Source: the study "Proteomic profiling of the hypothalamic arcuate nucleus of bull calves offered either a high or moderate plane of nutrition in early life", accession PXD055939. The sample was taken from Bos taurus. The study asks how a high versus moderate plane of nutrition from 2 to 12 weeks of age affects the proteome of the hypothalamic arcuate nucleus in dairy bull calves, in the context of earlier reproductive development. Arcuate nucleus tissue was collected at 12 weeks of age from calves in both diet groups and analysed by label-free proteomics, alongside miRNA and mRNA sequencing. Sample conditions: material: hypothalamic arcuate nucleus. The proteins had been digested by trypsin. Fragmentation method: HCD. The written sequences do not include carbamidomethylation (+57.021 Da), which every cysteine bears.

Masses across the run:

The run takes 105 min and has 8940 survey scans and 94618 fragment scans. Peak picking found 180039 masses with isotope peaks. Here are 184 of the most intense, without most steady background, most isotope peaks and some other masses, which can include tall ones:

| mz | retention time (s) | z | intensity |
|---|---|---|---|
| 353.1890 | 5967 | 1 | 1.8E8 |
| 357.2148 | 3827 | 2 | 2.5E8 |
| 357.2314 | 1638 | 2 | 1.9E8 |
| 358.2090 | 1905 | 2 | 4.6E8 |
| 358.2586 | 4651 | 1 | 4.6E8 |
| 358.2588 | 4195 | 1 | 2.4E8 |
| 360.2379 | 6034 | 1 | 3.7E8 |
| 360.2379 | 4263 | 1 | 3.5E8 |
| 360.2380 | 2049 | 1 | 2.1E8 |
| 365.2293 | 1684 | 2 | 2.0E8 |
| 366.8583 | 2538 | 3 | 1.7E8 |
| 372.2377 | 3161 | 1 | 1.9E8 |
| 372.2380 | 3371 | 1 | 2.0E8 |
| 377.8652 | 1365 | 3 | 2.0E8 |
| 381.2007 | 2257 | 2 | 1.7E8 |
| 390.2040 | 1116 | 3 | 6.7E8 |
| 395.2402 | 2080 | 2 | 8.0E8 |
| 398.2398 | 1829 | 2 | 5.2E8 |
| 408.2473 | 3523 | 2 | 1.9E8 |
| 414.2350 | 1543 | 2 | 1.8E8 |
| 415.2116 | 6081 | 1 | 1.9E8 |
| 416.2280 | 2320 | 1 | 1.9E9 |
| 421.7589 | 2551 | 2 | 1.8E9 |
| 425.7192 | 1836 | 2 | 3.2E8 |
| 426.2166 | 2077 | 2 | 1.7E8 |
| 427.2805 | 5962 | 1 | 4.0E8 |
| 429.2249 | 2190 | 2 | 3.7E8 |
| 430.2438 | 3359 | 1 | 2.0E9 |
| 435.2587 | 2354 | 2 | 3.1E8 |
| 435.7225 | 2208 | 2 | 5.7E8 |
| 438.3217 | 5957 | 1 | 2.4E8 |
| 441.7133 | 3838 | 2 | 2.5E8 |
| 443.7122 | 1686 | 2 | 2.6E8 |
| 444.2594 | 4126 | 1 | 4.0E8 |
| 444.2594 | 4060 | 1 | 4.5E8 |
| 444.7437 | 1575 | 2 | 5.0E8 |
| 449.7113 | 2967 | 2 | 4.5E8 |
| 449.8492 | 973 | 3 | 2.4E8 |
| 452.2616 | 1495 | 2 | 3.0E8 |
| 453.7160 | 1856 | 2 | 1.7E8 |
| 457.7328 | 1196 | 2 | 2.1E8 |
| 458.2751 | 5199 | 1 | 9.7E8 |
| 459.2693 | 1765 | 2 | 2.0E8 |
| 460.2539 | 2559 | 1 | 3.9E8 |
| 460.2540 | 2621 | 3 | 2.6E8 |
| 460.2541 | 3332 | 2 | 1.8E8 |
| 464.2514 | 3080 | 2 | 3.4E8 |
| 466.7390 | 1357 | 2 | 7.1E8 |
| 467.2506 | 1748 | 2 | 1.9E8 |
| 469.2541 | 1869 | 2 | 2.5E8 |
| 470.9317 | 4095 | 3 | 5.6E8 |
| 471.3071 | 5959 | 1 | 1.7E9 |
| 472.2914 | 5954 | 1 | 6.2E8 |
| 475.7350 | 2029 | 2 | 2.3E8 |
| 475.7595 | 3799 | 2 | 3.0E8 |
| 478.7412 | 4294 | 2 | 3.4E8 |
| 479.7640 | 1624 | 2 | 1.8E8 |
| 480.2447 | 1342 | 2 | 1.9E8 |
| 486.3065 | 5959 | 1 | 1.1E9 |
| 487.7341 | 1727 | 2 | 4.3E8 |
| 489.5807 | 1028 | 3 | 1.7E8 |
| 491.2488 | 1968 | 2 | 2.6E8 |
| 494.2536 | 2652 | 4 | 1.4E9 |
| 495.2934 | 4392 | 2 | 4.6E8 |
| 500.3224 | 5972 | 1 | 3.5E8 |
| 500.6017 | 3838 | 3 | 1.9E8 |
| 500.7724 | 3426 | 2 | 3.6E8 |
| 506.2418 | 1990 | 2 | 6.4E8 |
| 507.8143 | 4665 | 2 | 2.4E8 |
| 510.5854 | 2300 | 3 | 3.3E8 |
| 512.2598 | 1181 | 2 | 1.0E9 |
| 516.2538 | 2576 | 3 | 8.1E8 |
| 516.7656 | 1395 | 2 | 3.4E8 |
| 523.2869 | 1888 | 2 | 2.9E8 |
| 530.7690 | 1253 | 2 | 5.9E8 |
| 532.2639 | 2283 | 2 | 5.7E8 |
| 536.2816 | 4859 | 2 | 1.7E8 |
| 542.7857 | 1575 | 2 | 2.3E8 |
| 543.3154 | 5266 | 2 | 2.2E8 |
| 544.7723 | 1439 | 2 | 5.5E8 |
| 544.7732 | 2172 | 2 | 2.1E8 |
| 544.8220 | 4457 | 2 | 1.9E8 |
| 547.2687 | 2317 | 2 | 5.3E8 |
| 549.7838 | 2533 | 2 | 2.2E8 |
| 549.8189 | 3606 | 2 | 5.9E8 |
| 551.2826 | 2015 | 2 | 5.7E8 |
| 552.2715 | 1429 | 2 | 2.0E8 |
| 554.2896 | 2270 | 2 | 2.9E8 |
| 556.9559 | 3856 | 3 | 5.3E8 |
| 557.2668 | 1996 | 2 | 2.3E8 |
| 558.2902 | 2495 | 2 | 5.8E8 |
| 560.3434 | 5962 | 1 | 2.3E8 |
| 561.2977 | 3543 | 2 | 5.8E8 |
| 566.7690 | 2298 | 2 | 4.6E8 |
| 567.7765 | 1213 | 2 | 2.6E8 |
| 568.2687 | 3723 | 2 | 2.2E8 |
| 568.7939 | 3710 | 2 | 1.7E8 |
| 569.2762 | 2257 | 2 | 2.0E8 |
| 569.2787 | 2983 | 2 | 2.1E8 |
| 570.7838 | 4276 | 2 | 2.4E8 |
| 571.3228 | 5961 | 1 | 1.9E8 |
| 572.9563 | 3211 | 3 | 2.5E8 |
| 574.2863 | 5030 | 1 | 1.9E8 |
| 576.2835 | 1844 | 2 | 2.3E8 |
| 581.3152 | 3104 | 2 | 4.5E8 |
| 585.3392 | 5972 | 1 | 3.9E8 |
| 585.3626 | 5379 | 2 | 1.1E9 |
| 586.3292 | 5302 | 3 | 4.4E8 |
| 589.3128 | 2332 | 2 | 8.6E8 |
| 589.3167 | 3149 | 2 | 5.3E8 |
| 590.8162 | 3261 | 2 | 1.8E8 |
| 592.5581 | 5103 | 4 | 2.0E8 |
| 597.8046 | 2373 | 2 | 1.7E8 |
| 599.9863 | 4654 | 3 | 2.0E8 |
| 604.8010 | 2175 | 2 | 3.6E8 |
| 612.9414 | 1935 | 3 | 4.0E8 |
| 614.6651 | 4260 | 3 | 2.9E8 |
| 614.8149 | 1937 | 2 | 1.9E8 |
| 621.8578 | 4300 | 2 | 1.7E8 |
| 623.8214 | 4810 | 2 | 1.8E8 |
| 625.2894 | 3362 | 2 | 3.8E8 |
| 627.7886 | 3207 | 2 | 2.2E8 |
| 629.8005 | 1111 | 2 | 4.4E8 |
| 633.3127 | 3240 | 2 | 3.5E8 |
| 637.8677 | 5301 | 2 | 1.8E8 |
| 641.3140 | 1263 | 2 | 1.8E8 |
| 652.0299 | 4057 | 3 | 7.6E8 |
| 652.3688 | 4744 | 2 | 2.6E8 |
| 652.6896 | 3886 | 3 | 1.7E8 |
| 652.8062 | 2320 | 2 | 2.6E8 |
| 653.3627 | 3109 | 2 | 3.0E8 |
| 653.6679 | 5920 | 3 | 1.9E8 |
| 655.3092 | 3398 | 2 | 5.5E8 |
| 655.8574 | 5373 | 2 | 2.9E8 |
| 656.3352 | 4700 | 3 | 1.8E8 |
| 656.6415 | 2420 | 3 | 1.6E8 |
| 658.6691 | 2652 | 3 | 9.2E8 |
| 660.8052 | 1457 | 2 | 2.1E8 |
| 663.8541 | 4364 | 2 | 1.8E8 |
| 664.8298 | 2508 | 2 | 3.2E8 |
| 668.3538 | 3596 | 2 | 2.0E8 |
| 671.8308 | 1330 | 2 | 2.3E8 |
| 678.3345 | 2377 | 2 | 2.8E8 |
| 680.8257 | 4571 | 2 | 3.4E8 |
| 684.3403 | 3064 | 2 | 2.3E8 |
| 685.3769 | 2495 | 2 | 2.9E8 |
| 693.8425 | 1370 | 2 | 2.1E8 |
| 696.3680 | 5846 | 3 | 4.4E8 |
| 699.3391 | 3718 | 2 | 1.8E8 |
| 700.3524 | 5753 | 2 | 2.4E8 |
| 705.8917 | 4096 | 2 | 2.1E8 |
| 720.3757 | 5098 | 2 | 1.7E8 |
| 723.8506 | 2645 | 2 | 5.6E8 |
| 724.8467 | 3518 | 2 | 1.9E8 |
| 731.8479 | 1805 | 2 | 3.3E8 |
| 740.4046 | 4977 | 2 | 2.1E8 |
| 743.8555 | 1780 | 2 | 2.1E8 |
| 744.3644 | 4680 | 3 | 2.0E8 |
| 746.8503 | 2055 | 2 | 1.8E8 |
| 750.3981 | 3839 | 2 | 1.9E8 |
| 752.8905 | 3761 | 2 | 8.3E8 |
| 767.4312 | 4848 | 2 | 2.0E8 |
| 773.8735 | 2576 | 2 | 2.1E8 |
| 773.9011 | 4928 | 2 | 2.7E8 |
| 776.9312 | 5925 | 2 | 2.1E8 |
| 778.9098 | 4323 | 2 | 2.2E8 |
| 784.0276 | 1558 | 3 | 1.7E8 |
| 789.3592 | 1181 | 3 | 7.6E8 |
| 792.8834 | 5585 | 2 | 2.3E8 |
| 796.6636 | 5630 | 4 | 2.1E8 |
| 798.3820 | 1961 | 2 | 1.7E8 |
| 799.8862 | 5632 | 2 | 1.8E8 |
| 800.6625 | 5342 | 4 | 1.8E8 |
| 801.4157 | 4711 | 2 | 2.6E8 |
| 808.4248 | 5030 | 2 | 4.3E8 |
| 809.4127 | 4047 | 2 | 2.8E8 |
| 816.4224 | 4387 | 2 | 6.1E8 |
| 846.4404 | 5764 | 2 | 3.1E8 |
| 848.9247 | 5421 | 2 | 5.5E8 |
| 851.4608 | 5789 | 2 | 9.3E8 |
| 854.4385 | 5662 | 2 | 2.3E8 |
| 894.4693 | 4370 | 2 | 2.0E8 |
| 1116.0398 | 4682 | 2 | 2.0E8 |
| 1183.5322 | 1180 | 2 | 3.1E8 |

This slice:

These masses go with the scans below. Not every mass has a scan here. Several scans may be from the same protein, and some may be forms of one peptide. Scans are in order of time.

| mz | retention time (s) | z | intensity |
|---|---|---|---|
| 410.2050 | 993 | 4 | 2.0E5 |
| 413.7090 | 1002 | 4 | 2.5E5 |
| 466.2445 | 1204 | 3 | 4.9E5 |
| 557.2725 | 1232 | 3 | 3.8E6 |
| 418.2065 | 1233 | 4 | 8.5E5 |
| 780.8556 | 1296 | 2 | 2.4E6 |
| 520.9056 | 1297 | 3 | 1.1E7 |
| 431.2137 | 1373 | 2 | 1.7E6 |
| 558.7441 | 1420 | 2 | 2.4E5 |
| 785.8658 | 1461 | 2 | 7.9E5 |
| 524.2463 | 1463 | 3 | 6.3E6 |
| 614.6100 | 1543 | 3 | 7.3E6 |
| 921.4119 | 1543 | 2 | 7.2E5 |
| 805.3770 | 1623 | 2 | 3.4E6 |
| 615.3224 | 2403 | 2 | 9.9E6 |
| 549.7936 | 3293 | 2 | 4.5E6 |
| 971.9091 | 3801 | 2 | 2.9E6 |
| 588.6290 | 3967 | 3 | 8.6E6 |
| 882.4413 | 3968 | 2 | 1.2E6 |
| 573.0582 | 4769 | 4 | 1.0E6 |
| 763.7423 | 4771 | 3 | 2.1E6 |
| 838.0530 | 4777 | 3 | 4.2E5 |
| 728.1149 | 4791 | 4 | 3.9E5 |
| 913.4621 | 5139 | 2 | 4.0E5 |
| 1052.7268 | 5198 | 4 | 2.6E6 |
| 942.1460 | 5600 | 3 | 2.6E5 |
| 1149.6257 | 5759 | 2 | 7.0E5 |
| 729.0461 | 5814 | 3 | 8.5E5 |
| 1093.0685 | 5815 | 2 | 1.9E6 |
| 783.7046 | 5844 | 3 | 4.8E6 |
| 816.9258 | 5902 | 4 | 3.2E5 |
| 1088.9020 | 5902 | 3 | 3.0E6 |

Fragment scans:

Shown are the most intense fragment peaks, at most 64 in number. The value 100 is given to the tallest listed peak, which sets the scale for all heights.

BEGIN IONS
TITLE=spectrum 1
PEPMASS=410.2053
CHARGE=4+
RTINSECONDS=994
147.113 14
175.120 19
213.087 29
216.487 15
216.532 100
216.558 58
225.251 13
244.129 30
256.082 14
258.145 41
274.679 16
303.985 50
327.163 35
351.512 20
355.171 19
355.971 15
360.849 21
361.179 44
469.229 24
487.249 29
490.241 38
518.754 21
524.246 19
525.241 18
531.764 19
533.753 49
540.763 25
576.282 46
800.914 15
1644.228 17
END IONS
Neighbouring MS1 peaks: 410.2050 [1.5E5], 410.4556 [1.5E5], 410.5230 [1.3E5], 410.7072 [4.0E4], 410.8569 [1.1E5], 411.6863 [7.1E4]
Best match: DRGLEHRDTAPDQK
Assignment confidence: high
Source protein: Microtubule associated protein 1A (MAP1A, A0A3Q1M9Z4)
Assigned peaks:
147.113 → y1
487.249 → y4
244.129 → y4(2+)
490.241 → b8(2+)
327.163 → b8(3+)
540.763 → b9(2+)
360.849 → b9(3+)
576.282 → b10(2+)
258.145 → y2-NH3
531.764 → b9-H2O(2+)

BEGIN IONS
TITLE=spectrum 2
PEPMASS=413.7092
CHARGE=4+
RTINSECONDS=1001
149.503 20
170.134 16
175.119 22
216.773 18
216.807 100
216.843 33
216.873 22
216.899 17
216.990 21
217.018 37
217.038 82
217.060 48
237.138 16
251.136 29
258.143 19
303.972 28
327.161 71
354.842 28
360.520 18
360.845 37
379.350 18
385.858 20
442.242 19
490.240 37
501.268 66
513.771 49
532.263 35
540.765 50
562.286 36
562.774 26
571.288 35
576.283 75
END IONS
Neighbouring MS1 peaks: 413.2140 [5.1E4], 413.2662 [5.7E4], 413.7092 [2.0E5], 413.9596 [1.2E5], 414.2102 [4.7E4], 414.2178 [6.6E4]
Best match: DRGLEHRDTAPEQK
Assignment confidence: high
Source protein: Microtubule associated protein 1A (MAP1A, A0A3Q1M9Z4)
Assigned peaks:
501.268 → y4
251.136 → y4(2+)
442.242 → b4
571.288 → b5
490.240 → b8(2+)
327.161 → b8(3+)
540.765 → b9(2+)
360.845 → b9(3+)
576.283 → b10(2+)
258.143 → y2-NH3

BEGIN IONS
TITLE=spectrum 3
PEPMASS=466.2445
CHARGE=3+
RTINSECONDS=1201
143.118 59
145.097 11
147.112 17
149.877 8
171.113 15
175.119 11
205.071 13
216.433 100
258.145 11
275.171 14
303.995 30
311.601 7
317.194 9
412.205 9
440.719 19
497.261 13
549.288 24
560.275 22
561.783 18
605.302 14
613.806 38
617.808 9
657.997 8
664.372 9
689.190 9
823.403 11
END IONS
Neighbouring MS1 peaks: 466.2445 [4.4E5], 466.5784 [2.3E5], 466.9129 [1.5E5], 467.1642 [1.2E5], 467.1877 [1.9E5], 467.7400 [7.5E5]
Best match: GLEHRDTALEQK
Assignment confidence: very high
Source protein: Microtubule associated protein 1A (MAP1A, A0A3Q1M9Z4)
Assigned peaks:
147.112 → y1
275.171 → y2
549.288 → y9(2+)
613.806 → y10(2+)
171.113 → b2
440.719 → b8(2+)
497.261 → b9(2+)
561.783 → b10(2+)
258.145 → y2-NH3
605.302 → y10-NH3(2+)
143.118 → a2

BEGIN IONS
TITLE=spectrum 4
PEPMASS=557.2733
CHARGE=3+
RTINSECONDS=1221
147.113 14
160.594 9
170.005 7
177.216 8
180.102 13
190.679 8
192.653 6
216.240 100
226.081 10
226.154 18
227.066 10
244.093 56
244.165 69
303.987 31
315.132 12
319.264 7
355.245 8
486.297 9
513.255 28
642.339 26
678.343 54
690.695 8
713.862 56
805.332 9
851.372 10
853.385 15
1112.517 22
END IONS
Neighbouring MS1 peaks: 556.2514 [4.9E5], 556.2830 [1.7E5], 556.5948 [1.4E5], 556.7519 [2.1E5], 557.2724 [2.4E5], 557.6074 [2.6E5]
Best match: DQAPERKDEDLEPK
Assignment confidence: high
Source protein: Microtubule associated protein 1A (MAP1A, A0A3Q1M9Z4)
Assigned peaks:
147.113 → y1
244.165 → y2
486.297 → y4
678.343 → y11(2+)
713.862 → y12(2+)
244.093 → b2
315.132 → b3
226.154 → y2-H2O
226.081 → b2-H2O
227.066 → b2-NH3

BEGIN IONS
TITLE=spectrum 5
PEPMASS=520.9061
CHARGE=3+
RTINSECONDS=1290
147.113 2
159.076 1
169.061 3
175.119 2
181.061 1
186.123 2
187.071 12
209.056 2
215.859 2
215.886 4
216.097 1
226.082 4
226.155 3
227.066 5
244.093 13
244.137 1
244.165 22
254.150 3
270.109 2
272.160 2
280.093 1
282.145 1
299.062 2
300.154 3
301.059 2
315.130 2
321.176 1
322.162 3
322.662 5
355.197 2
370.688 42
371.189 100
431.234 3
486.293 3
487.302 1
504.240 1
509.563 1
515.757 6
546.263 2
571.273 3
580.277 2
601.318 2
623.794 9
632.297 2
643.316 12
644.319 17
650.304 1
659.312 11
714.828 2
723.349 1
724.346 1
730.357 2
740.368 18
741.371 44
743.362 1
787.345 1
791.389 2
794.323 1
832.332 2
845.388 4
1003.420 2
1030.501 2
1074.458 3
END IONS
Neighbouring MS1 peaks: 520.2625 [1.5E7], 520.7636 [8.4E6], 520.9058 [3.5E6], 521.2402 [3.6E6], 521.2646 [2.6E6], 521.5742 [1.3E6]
Best match: DQASEGKDEDLEPK
Assignment confidence: very high
Source protein: Microtubule associated protein 1A (MAP1A, A0A3Q1M9Z4)
Assigned peaks:
147.113 → y1
244.165 → y2
486.293 → y4
601.318 → y5
730.357 → y6
845.388 → y7
1030.501 → y9
515.757 → y9(2+)
580.277 → y10(2+)
623.794 → y11(2+)
659.312 → y12(2+)
244.093 → b2
315.130 → b3
226.155 → y2-H2O
355.197 → y3-H2O
571.273 → y10-H2O(2+)
650.304 → y12-H2O(2+)
714.828 → y13-NH3(2+)
226.082 → b2-H2O
227.066 → b2-NH3
216.097 → a2
Looks chimeric with: EGIPPDQQR/2 at m/z 520.26, with y1 175.119, b2 187.071, b3 300.154, y3 431.234, y4 546.263, y5 643.316, y6 740.368

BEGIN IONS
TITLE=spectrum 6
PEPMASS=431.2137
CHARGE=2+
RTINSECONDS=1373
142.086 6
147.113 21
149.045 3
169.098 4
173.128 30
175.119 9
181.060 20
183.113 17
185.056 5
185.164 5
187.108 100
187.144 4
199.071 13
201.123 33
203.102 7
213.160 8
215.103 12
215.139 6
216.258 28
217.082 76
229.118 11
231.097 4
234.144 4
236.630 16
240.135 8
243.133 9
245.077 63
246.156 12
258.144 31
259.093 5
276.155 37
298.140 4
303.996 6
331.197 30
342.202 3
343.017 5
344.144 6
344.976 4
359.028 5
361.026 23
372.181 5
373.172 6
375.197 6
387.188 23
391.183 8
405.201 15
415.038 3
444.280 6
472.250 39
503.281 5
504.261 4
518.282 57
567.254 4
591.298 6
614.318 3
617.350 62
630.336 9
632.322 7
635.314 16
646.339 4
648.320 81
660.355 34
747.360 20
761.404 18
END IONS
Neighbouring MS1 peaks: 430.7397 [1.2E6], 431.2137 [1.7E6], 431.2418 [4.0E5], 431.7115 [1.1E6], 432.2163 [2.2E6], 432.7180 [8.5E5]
Best match: DEVLEEK
Assignment confidence: very high
Source protein: Microtubule associated protein 1A (MAP1A, A0A3Q1M9Z4)
Assigned peaks:
147.113 → y1
276.155 → y2
405.201 → y3
518.282 → y4
617.350 → y5
245.077 → b2
344.144 → b3
258.144 → y2-H2O
387.188 → y3-H2O
217.082 → a2
342.202 → int EVL

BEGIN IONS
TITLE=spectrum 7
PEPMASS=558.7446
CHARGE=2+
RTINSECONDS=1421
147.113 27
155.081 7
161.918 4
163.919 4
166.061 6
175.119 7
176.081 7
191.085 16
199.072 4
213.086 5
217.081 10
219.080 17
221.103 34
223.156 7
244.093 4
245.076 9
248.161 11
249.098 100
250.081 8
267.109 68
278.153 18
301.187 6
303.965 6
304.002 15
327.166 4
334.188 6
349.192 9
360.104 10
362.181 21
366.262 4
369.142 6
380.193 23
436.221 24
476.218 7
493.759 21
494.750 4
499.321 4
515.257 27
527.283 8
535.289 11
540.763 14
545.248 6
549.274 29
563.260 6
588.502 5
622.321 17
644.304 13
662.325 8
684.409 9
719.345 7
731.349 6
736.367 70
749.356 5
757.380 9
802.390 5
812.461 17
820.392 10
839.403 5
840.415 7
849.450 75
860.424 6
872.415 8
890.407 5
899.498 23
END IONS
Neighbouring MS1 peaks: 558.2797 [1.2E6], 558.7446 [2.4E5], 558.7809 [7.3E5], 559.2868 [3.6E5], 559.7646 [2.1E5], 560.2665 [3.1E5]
Best match: DEDLEPQDR
Assignment confidence: high
Source protein: Microtubule associated protein 1A (MAP1A, A0A3Q1M9Z4)
Assigned peaks:
175.119 → y1
515.257 → y4
644.304 → y5
757.380 → y6
872.415 → y7
245.076 → b2
360.104 → b3
217.081 → a2

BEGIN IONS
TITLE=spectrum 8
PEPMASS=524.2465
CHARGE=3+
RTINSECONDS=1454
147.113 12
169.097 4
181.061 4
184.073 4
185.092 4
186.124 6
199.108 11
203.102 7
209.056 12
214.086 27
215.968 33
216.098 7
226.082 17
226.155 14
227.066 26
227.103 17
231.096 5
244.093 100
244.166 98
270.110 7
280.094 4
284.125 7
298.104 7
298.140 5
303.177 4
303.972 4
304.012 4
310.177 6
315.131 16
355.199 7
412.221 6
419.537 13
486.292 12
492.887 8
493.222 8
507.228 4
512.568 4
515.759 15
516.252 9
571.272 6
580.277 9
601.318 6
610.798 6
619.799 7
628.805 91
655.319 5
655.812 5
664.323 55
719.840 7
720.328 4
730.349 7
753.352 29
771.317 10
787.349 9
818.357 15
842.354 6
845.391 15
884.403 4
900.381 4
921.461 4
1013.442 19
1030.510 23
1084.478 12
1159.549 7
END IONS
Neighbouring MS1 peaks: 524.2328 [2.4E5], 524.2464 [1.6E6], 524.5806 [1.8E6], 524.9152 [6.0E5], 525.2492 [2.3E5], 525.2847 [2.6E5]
Best match: DQAPEGKDEDLEPK
Assignment confidence: very high
Source protein: Microtubule associated protein 1A (MAP1A, A0A3Q1M9Z4)
Assigned peaks:
147.113 → y1
244.166 → y2
486.292 → y4
601.318 → y5
845.391 → y7
1030.510 → y9
515.759 → y9(2+)
1159.549 → y10
580.277 → y10(2+)
628.805 → y11(2+)
419.537 → y11(3+)
664.323 → y12(2+)
244.093 → b2
315.131 → b3
226.155 → y2-H2O
355.199 → y3-H2O
571.272 → y10-H2O(2+)
619.799 → y11-H2O(2+)
655.319 → y12-H2O(2+)
655.812 → y12-NH3(2+)
719.840 → y13-NH3(2+)
226.082 → b2-H2O
227.066 → b2-NH3
298.104 → b3-NH3
216.098 → a2
169.097 → int AP
186.124 → int GK
199.108 → int PE-CO
227.103 → int PE
284.125 → int PEG
298.140 → int APE
412.221 → int PEGK

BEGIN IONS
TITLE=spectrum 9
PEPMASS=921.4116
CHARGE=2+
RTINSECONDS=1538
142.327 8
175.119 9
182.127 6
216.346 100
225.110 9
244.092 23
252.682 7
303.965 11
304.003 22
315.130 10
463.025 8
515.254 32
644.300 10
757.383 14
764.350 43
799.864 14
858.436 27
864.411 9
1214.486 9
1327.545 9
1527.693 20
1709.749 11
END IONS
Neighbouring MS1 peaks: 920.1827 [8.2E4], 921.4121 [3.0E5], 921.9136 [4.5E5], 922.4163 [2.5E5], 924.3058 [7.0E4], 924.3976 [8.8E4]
Relative to scan 7, the neutral mass is about 725.33 Da heavier. The peaks in common include that scan's y1, y4, y5 and y6.
Best match: DQAPEGKDEDLEPQDR
Assignment confidence: high
Source protein: Microtubule associated protein 1A (MAP1A, A0A3Q1M9Z4)
Assigned peaks:
175.119 → y1
515.254 → y4
644.300 → y5
757.383 → y6
1527.693 → y13
764.350 → y13(2+)
799.864 → y14(2+)
244.092 → b2
315.130 → b3
1709.749 → y15-NH3

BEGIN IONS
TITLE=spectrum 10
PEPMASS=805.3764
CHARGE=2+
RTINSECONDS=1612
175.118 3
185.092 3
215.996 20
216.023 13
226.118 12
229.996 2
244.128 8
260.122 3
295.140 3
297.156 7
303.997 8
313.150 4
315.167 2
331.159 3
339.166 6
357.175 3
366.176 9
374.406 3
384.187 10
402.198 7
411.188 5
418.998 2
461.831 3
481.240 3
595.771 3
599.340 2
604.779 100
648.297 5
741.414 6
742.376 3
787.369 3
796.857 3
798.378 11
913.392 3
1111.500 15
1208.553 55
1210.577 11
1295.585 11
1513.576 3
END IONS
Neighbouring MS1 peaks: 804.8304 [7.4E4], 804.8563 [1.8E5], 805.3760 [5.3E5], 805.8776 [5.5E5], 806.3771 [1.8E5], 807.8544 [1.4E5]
Best match: AATASPPTDGTSGYSAR
Assignment confidence: high
Source protein: Microtubule associated protein 1A (MAP1A, A0A3Q1M9Z4)
Assigned peaks:
175.118 → y1
798.378 → y8
913.392 → y9
1111.500 → y11
1208.553 → y12
604.779 → y12(2+)
1295.585 → y13
648.297 → y13(2+)
244.128 → b3
315.167 → b4
402.198 → b5
595.771 → y12-H2O(2+)
226.118 → b3-H2O
297.156 → b4-H2O
384.187 → b5-H2O
481.240 → b6-H2O
796.857 → precursor-NH3(2+)
185.092 → int SP
260.122 → int TAS
331.159 → int ATAS
357.175 → int TASP
411.188 → int PPTD

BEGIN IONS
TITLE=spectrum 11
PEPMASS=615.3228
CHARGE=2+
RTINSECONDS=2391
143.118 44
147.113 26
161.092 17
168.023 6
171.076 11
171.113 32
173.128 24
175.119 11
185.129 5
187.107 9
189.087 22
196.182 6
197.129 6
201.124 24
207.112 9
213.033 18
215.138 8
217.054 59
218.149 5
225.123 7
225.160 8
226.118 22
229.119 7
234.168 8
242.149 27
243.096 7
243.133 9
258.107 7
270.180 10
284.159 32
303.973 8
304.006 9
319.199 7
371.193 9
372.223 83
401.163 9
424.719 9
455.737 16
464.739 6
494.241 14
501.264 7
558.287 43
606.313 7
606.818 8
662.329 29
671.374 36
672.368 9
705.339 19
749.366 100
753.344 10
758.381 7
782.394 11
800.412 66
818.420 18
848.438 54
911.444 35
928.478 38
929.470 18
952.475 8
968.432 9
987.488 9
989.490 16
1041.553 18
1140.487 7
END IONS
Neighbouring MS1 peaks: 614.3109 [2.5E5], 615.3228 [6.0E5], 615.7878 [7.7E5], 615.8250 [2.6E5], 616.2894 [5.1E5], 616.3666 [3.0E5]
Best match: TSLQELGEPQK
Assignment confidence: very high
Source protein: Microtubule associated protein 1A (MAP1A, A0A3Q1M9Z4)
Assigned peaks:
147.113 → y1
372.223 → y3
501.264 → y4
558.287 → y5
671.374 → y6
800.412 → y7
928.478 → y8
464.739 → y8(2+)
1041.553 → y9
189.087 → b2
911.444 → y8-NH3
455.737 → y8-H2O(2+)
171.076 → b2-H2O
284.159 → b3-H2O
161.092 → a2
606.313 → precursor-H2O(2+)
371.193 → int LQE
606.818 → precursor-H2O(2+) isotope

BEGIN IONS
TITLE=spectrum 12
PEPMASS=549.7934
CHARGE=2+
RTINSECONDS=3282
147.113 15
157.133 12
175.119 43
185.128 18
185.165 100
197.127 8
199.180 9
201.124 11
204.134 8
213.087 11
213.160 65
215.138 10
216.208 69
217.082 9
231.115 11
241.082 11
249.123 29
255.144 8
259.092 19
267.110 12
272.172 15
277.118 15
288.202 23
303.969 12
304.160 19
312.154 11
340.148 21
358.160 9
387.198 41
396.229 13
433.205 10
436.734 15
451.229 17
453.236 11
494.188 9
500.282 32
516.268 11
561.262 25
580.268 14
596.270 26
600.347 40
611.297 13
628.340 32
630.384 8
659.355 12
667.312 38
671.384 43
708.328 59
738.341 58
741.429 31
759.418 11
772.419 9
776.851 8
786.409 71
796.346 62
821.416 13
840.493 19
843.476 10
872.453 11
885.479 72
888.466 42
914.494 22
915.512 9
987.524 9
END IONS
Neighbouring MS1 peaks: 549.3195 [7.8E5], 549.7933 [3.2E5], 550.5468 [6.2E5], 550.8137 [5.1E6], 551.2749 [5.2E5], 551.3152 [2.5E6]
Best match: EEVLQIPDR
Assignment confidence: very high
Source protein: Microtubule associated protein 1A (MAP1A, A0A3Q1M9Z4)
Assigned peaks:
175.119 → y1
387.198 → y3
500.282 → y4
628.340 → y5
741.429 → y6
840.493 → y7
259.092 → b2
358.160 → b3
241.082 → b2-H2O
340.148 → b3-H2O
453.236 → b4-H2O
Looks chimeric with: HEAIETDIAAYEER/3 at m/z 549.59, with b2 267.110, y2 304.160, y3 433.205, b4 451.229, b5 580.268, y4 596.270, y6 738.341, b7 796.346

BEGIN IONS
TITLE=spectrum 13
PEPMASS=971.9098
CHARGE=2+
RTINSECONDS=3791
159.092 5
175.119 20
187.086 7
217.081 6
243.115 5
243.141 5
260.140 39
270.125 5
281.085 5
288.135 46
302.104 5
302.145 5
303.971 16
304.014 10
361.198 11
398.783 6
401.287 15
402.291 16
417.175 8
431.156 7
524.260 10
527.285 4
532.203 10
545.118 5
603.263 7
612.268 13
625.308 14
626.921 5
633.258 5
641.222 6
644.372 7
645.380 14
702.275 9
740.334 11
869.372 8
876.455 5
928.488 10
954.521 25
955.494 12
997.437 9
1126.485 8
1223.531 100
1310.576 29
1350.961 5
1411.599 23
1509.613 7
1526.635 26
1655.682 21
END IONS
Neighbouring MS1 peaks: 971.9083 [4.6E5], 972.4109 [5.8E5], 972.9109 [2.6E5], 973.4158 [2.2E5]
Best match: TWEDTSPEQEDTYWR
Assignment confidence: very high
Source protein: Microtubule associated protein 1A (MAP1A, A0A3Q1M9Z4)
Assigned peaks:
175.119 → y1
361.198 → y2
524.260 → y3
625.308 → y4
740.334 → y5
869.372 → y6
997.437 → y7
1126.485 → y8
1223.531 → y9
612.268 → y9(2+)
1310.576 → y10
1411.599 → y11
1526.635 → y12
1655.682 → y13
288.135 → b2
417.175 → b3
532.203 → b4
633.258 → b5
603.263 → y9-H2O(2+)
1509.613 → y12-NH3
270.125 → b2-H2O
702.275 → b6-H2O
260.140 → a2
217.081 → int DT
431.156 → int WED
159.092 → Imm-W

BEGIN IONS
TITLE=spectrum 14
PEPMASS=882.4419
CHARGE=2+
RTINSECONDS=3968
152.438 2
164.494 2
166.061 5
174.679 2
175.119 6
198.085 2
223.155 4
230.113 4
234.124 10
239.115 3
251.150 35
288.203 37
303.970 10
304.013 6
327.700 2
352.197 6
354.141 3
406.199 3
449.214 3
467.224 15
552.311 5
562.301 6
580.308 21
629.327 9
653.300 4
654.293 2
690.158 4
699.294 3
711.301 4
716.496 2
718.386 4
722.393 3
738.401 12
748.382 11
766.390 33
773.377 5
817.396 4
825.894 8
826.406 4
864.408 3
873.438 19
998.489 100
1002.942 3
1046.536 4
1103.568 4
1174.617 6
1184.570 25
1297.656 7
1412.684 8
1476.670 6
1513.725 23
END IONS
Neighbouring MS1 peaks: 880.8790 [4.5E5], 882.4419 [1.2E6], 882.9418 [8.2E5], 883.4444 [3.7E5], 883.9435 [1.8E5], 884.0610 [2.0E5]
Best match: LHTDLWPQGSPEDIR
Assignment confidence: very high
Source protein: Microtubule associated protein 1A (MAP1A, A0A3Q1M9Z4)
Assigned peaks:
175.119 → y1
288.203 → y2
629.327 → y5
773.377 → y7
998.489 → y9
1184.570 → y10
1297.656 → y11
1412.684 → y12
1513.725 → y13
825.894 → y14(2+)
251.150 → b2
352.197 → b3
467.224 → b4
580.308 → b5
766.390 → b6
1476.670 → b13
449.214 → b4-H2O
562.301 → b5-H2O
748.382 → b6-H2O
223.155 → a2
552.311 → a5
873.438 → precursor-H2O(2+)
239.115 → int HT
354.141 → int HTD

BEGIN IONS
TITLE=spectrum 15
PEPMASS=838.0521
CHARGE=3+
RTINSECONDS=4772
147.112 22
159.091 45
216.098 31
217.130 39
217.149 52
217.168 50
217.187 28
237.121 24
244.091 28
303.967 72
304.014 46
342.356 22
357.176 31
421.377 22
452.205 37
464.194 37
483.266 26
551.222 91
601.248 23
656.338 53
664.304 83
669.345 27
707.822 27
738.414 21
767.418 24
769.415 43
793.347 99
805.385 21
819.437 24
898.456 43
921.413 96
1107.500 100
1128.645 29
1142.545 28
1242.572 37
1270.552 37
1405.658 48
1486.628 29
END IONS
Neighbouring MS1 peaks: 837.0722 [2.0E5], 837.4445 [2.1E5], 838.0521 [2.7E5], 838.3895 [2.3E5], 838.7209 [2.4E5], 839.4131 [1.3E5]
Best match: GREDVVLEQDTYWQELSCER
Assignment confidence: very high
Source protein: Microtubule associated protein 1A (MAP1A, A0A3Q1M9Z4)
Assigned peaks:
464.194 → y3
551.222 → y4
664.304 → y5
793.347 → y6
921.413 → y7
1107.500 → y8
1270.552 → y9
1486.628 → y11
656.338 → b6
769.415 → b7
898.456 → b8
1242.572 → b11
1405.658 → b12
452.205 → y7-H2O(2+)
216.098 → int QD-CO
244.091 → int QD
159.091 → Imm-W

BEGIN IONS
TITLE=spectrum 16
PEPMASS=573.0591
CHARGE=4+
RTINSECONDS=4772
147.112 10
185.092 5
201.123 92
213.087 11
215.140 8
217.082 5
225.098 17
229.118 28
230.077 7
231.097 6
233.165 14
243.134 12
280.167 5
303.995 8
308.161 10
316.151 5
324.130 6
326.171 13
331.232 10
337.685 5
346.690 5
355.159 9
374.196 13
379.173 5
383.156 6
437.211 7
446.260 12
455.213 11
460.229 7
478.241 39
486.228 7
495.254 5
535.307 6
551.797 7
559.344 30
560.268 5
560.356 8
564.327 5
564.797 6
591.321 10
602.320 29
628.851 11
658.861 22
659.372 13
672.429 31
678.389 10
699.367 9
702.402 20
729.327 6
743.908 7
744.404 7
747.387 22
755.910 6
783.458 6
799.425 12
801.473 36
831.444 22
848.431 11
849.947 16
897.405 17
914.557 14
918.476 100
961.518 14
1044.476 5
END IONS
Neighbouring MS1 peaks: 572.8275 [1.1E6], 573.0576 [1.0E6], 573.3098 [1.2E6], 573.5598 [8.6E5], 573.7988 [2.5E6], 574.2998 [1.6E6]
Best match: HSPGVITSLGEHILTPDSSLTK
Assignment confidence: very high
Source protein: Microtubule associated protein 1A (MAP1A, A0A3Q1M9Z4)
Assigned peaks:
147.112 → y1
535.307 → y5
747.387 → y7
374.196 → y7(2+)
848.431 → y8
961.518 → y9
699.367 → y13(2+)
755.910 → y14(2+)
799.425 → y15(2+)
849.947 → y16(2+)
225.098 → b2
379.173 → b4
478.241 → b5
591.321 → b6
346.690 → b7(2+)
460.229 → b5-H2O
337.685 → b7-H2O(2+)
324.130 → int GEH
437.211 → int LGEH
Looks chimeric with: ETIEIIDLAK/2 at m/z 572.83, with b2 231.097, y3 331.232, y4 446.260, y5 559.344, y6 672.429, y7 801.473, y8 914.557

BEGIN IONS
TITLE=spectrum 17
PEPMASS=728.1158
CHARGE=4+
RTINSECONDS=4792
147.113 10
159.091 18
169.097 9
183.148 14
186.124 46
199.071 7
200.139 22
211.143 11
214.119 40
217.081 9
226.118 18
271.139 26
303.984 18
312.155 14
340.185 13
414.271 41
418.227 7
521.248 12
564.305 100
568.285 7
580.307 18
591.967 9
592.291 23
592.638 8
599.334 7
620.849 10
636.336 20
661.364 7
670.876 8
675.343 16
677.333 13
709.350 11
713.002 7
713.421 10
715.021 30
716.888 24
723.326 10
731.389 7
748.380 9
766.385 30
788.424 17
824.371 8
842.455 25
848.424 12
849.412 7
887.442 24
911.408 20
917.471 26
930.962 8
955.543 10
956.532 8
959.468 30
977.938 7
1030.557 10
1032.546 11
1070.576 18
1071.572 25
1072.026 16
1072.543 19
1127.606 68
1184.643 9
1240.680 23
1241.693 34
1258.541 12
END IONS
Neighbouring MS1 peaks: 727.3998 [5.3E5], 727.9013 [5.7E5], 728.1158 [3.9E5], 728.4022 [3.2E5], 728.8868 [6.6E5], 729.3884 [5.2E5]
Best match: LHTDLWPQGSPEDIRSLSLSEESPSK selected as M+1
Assignment confidence: high
Source protein: Microtubule associated protein 1A (MAP1A, A0A3Q1M9Z4)
Assigned peaks:
147.113 → y1
418.227 → y4
716.888 → y13(2+)
887.442 → y16(2+)
591.967 → y16(3+)
930.962 → y17(2+)
959.468 → y18(2+)
1072.026 → y20(2+)
715.021 → y20(3+)
580.307 → b5
766.385 → b6
568.285 → b10(2+)
748.380 → b6-H2O
159.091 → Imm-W

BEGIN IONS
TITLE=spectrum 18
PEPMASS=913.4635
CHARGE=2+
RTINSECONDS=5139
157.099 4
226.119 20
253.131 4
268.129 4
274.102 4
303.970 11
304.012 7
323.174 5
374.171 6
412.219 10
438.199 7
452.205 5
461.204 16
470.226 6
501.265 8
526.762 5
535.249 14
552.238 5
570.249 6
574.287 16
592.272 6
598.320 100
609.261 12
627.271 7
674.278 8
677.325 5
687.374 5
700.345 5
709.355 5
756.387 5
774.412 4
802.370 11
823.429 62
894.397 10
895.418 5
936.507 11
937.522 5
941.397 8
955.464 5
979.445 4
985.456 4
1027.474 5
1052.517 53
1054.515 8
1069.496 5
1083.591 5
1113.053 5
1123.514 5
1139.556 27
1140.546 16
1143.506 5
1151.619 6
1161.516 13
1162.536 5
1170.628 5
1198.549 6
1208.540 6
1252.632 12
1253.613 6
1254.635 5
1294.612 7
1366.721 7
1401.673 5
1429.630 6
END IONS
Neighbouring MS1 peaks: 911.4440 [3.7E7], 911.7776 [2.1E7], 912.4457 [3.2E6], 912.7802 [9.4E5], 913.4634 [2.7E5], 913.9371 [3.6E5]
Best match: SPFEIISPPASPPEMAR
Assignment confidence: high
Source protein: Microtubule associated protein 1A (MAP1A, A0A3Q1M9Z4)
Assigned peaks:
700.345 → y6
955.464 → y9
1052.517 → y10
526.762 → y10(2+)
1139.556 → y11
1252.632 → y12
461.204 → b4
574.287 → b5
687.374 → b6
774.412 → b7
756.387 → b7-H2O
157.099 → a2
374.171 → int PFE

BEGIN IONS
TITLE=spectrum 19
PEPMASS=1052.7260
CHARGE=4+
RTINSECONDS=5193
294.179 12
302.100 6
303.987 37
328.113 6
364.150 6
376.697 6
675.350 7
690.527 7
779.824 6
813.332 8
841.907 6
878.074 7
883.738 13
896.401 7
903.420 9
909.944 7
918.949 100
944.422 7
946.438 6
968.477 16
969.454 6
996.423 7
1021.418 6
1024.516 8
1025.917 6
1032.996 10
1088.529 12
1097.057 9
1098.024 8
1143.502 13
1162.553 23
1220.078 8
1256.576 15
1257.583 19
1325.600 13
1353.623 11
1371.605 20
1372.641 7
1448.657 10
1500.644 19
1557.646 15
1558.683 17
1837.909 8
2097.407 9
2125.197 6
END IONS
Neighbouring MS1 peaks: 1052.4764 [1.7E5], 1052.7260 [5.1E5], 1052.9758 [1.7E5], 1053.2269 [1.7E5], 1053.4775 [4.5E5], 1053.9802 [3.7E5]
Best match: YTEERESTFLDEGPDDEQEVPPLEHTPQSPWASDFK selected as M+2
Assignment confidence: high
Source protein: Microtubule associated protein 1A (MAP1A, A0A3Q1M9Z4)
Assigned peaks:
294.179 → y2
1162.553 → y10
918.949 → y16(2+)
968.477 → y17(2+)
1032.996 → y18(2+)
883.738 → y23(3+)
1353.623 → y24(2+)
996.423 → b8
1143.502 → b9
1256.576 → b10
1371.605 → b11
1500.644 → b12
1557.646 → b13
909.944 → y16-H2O(2+)
1088.529 → y19-NH3(2+)
302.100 → int DEG
328.113 → int PDD
1257.583 → b10 isotope

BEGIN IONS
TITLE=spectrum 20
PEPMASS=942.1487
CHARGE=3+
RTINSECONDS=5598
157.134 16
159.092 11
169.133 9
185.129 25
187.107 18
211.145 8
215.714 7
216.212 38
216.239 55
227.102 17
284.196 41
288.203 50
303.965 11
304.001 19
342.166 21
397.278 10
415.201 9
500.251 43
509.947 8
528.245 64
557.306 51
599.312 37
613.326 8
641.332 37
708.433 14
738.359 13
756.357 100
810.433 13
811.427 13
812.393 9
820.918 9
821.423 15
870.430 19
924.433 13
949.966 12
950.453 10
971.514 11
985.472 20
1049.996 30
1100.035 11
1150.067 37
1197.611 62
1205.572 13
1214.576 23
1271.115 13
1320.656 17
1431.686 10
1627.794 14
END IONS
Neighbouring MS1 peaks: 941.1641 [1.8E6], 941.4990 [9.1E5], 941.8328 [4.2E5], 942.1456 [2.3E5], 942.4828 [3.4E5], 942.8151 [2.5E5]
Best match: AIVLETVEAEEPAGPVPETEALPGDLR + a sodium ion in place of a proton (+21.982 Da) (site open)
Assignment confidence: low
Source protein: Microtubule associated protein 1A (MAP1A, A0A3Q1M9Z4), if the peptide is right
Assigned peaks:
288.203 → y2
557.306 → y5
971.514 → y9
1197.611 → y11
599.312 → y11(2+)
949.966 → y18(2+)
985.472 → y19(2+)
1049.996 → y20(2+)
1150.067 → y22(2+)
1214.576 → y23(2+)
1271.115 → y24(2+)
1320.656 → y25(2+)
185.129 → b2
284.196 → b3
397.278 → b4
1431.686 → b14
1627.794 → b16
1205.572 → y23-H2O(2+)
708.433 → b7-H2O
157.134 → a2
211.145 → int LP
227.102 → int EP

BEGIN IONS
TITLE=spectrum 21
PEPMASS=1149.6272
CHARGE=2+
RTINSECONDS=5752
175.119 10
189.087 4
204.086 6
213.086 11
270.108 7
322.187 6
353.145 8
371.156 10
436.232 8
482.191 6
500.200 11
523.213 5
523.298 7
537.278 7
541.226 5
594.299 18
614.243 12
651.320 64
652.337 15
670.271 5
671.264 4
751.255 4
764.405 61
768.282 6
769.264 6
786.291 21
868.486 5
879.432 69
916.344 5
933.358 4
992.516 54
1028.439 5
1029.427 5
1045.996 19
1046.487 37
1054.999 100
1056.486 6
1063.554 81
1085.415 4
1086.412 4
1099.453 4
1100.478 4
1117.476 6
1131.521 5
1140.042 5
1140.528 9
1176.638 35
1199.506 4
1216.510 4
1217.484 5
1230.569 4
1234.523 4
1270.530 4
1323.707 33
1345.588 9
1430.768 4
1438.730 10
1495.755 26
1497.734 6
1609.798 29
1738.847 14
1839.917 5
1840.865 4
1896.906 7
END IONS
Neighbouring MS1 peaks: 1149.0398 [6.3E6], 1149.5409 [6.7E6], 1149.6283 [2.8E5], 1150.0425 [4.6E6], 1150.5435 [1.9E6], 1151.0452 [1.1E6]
Best match: GPLIQAEDTALHLAPVSIPEAR
Assignment confidence: low
Next best: ADAAAPPPPFVRVASSLFLGSAR selected as M+1 (very low)
Source protein: Microtubule associated protein 1A (MAP1A, A0A3Q1M9Z4), if the peptide is right
Assigned peaks (first sequence):
175.119 → y1
868.486 → y8
1430.768 → b14
764.405 → b15(2+)
Looks chimeric with: STPDGTENGDFLALDLGGTNFR/2 at m/z 1149.04, with b2 189.087, y2 322.187, y3 436.232, y4 537.278, y5 594.299, y6 651.320, y8 879.432, y9 992.516, y10 1063.554, y11 1176.638, b12 1234.523, y12 1323.707, y13 1438.730, y14 1495.755, y15 1609.798, y16 1738.847, y18 1896.906

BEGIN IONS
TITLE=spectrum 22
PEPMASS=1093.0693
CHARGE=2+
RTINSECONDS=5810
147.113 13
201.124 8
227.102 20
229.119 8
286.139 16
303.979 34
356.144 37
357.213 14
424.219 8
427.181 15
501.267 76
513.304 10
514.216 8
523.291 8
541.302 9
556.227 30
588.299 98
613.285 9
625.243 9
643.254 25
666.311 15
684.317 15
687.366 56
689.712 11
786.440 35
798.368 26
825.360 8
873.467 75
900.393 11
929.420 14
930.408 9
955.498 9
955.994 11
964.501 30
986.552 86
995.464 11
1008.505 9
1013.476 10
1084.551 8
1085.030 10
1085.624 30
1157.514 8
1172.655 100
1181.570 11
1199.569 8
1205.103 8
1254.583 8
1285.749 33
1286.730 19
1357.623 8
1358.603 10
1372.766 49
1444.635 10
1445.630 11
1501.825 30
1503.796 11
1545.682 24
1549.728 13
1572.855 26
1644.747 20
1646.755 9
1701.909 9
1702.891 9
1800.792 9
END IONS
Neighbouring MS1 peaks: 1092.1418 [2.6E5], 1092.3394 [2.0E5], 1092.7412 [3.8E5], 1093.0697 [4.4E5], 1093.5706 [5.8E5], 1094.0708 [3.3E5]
Best match: GLSPEEAESLSVLSVVSPDAAK
Assignment confidence: very high
Source protein: Microtubule associated protein 1A (MAP1A, A0A3Q1M9Z4)
Assigned peaks:
147.113 → y1
501.267 → y5
588.299 → y6
687.366 → y7
786.440 → y8
873.467 → y9
986.552 → y10
1085.624 → y11
1172.655 → y12
1285.749 → y13
1372.766 → y14
1501.825 → y15
1572.855 → y16
1701.909 → y17
964.501 → y19(2+)
613.285 → b6
684.317 → b7
900.393 → b9
1013.476 → b10
1199.569 → b12
201.124 → y2-NH3
955.498 → y19-H2O(2+)
955.994 → y19-NH3(2+)
666.311 → b7-H2O
995.464 → b10-H2O
1181.570 → b12-H2O
1084.551 → precursor-NH3(2+)
227.102 → int PE
356.144 → int PEE
427.181 → int PEEA
556.227 → int PEEAE
643.254 → int PEEAES

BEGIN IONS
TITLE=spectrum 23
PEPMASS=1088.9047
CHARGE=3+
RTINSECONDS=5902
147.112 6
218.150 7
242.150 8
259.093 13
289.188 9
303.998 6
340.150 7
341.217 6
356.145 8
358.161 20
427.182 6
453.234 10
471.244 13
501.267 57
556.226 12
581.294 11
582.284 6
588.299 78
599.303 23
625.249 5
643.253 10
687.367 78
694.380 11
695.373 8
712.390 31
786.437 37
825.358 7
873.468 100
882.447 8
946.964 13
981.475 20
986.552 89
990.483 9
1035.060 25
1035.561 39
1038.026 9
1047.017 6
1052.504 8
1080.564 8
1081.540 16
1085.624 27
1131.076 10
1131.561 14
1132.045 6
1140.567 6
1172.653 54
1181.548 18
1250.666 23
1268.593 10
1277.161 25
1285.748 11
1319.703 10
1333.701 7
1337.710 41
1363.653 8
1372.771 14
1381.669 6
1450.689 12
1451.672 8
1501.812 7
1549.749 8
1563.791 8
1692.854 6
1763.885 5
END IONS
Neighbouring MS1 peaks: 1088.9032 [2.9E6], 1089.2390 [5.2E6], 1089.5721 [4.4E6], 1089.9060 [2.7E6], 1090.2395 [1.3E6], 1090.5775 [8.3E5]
Compared with scan 22, the neutral mass is about 1079.57 Da heavier. Shared peaks include scan 22's y8, y9, y10, y11, y12, y13, y14 and y15. Moved by the same mass: scan 22's b6 to 1692.854 (b15 here), b7 to 1763.885 (b16 here).
Best match: EEVLQIPDRGLSPEEAESLSVLSVVSPDAAK
Assignment confidence: very high
Source protein: Microtubule associated protein 1A (MAP1A, A0A3Q1M9Z4)
Assigned peaks:
147.112 → y1
218.150 → y2
289.188 → y3
501.267 → y5
588.299 → y6
687.367 → y7
786.437 → y8
873.468 → y9
986.552 → y10
1085.624 → y11
1172.653 → y12
1285.748 → y13
1372.771 → y14
1501.812 → y15
1277.161 → y25(2+)
1333.701 → y26(2+)
259.093 → b2
358.161 → b3
471.244 → b4
599.303 → b5
712.390 → b6
1080.564 → b9
1250.666 → b11
1337.710 → b12
1563.791 → b14
1692.854 → b15
1763.885 → b16
882.447 → b16(2+)
946.964 → b17(2+)
990.483 → b18(2+)
1047.017 → b19(2+)
340.150 → b3-H2O
453.234 → b4-H2O
581.294 → b5-H2O
582.284 → b5-NH3
694.380 → b6-H2O
1319.703 → b12-H2O
981.475 → b18-H2O(2+)
1038.026 → b19-H2O(2+)
1081.540 → b20-H2O(2+)
1131.076 → b21-H2O(2+)
1131.561 → b21-NH3(2+)
242.150 → int LQ
341.217 → int VLQ
356.145 → int PEE
427.182 → int PEEA
556.226 → int PEEAE
643.253 → int PEEAES

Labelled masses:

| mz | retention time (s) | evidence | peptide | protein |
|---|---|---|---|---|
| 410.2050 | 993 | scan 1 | DRGLEHRDTAPDQK | MAP1A |
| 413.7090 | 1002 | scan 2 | DRGLEHRDTAPEQK | MAP1A |
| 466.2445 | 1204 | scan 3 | GLEHRDTALEQK | MAP1A |
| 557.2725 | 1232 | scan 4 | DQAPERKDEDLEPK | MAP1A |
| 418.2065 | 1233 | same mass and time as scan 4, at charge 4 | DQAPERKDEDLEPK | MAP1A |
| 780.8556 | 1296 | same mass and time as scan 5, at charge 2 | DQASEGKDEDLEPK | MAP1A |
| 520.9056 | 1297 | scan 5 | DQASEGKDEDLEPK | MAP1A |
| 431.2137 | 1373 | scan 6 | DEVLEEK | MAP1A |
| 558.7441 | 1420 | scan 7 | DEDLEPQDR | MAP1A |
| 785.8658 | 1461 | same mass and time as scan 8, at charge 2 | DQAPEGKDEDLEPK | MAP1A |
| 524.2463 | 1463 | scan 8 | DQAPEGKDEDLEPK | MAP1A |
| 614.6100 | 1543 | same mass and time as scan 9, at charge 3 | DQAPEGKDEDLEPQDR | MAP1A |
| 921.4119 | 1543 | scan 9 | DQAPEGKDEDLEPQDR | MAP1A |
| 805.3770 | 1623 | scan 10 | AATASPPTDGTSGYSAR | MAP1A |
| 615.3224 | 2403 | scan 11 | TSLQELGEPQK | MAP1A |
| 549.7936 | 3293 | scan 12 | EEVLQIPDR | MAP1A |
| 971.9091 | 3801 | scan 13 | TWEDTSPEQEDTYWR | MAP1A |
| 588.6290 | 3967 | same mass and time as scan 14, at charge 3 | LHTDLWPQGSPEDIR | MAP1A |
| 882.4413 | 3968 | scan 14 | LHTDLWPQGSPEDIR | MAP1A |
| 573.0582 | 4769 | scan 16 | HSPGVITSLGEHILTPDSSLTK | MAP1A |
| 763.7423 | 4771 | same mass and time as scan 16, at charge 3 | HSPGVITSLGEHILTPDSSLTK | MAP1A |
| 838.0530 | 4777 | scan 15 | GREDVVLEQDTYWQELSCER | MAP1A |
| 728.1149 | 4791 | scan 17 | LHTDLWPQGSPEDIRSLSLSEESPSK selected as M+1 | MAP1A |
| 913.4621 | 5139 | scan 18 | SPFEIISPPASPPEMAR | MAP1A |
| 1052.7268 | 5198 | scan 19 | YTEERESTFLDEGPDDEQEVPPLEHTPQSPWASDFK selected as M+2 | MAP1A |
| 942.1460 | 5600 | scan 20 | AIVLETVEAEEPAGPVPETEALPGDLR plus a sodium ion in place of a proton (+21.982 Da), site not determined (only a guess) | MAP1A, if the peptide is right |
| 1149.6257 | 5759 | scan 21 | GPLIQAEDTALHLAPVSIPEAR (only a guess) | MAP1A, if the peptide is right |
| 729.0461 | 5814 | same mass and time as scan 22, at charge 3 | GLSPEEAESLSVLSVVSPDAAK | MAP1A |
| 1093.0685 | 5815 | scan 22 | GLSPEEAESLSVLSVVSPDAAK | MAP1A |
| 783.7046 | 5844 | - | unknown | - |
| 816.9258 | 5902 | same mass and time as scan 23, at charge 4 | EEVLQIPDRGLSPEEAESLSVLSVVSPDAAK | MAP1A |
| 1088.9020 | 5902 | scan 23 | EEVLQIPDRGLSPEEAESLSVLSVVSPDAAK | MAP1A |

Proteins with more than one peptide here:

- Scans 1, 2, 3, 4, 5, 6, 7, 8, 9, 10, 11, 12, 13, 14, 15, 16, 17, 18, 19, 22 and 23: 21 peptides of Microtubule associated protein 1A (MAP1A, A0A3Q1M9Z4). These scans cover residues 1355-1396, 1413-1438, 1492-1508, 1536-1557, 1625-1631, 1660-1757, 1993-2027, 2044-2079 and 2114-2130 of its 3122 residues. Scans 20 and 21 may belong here too.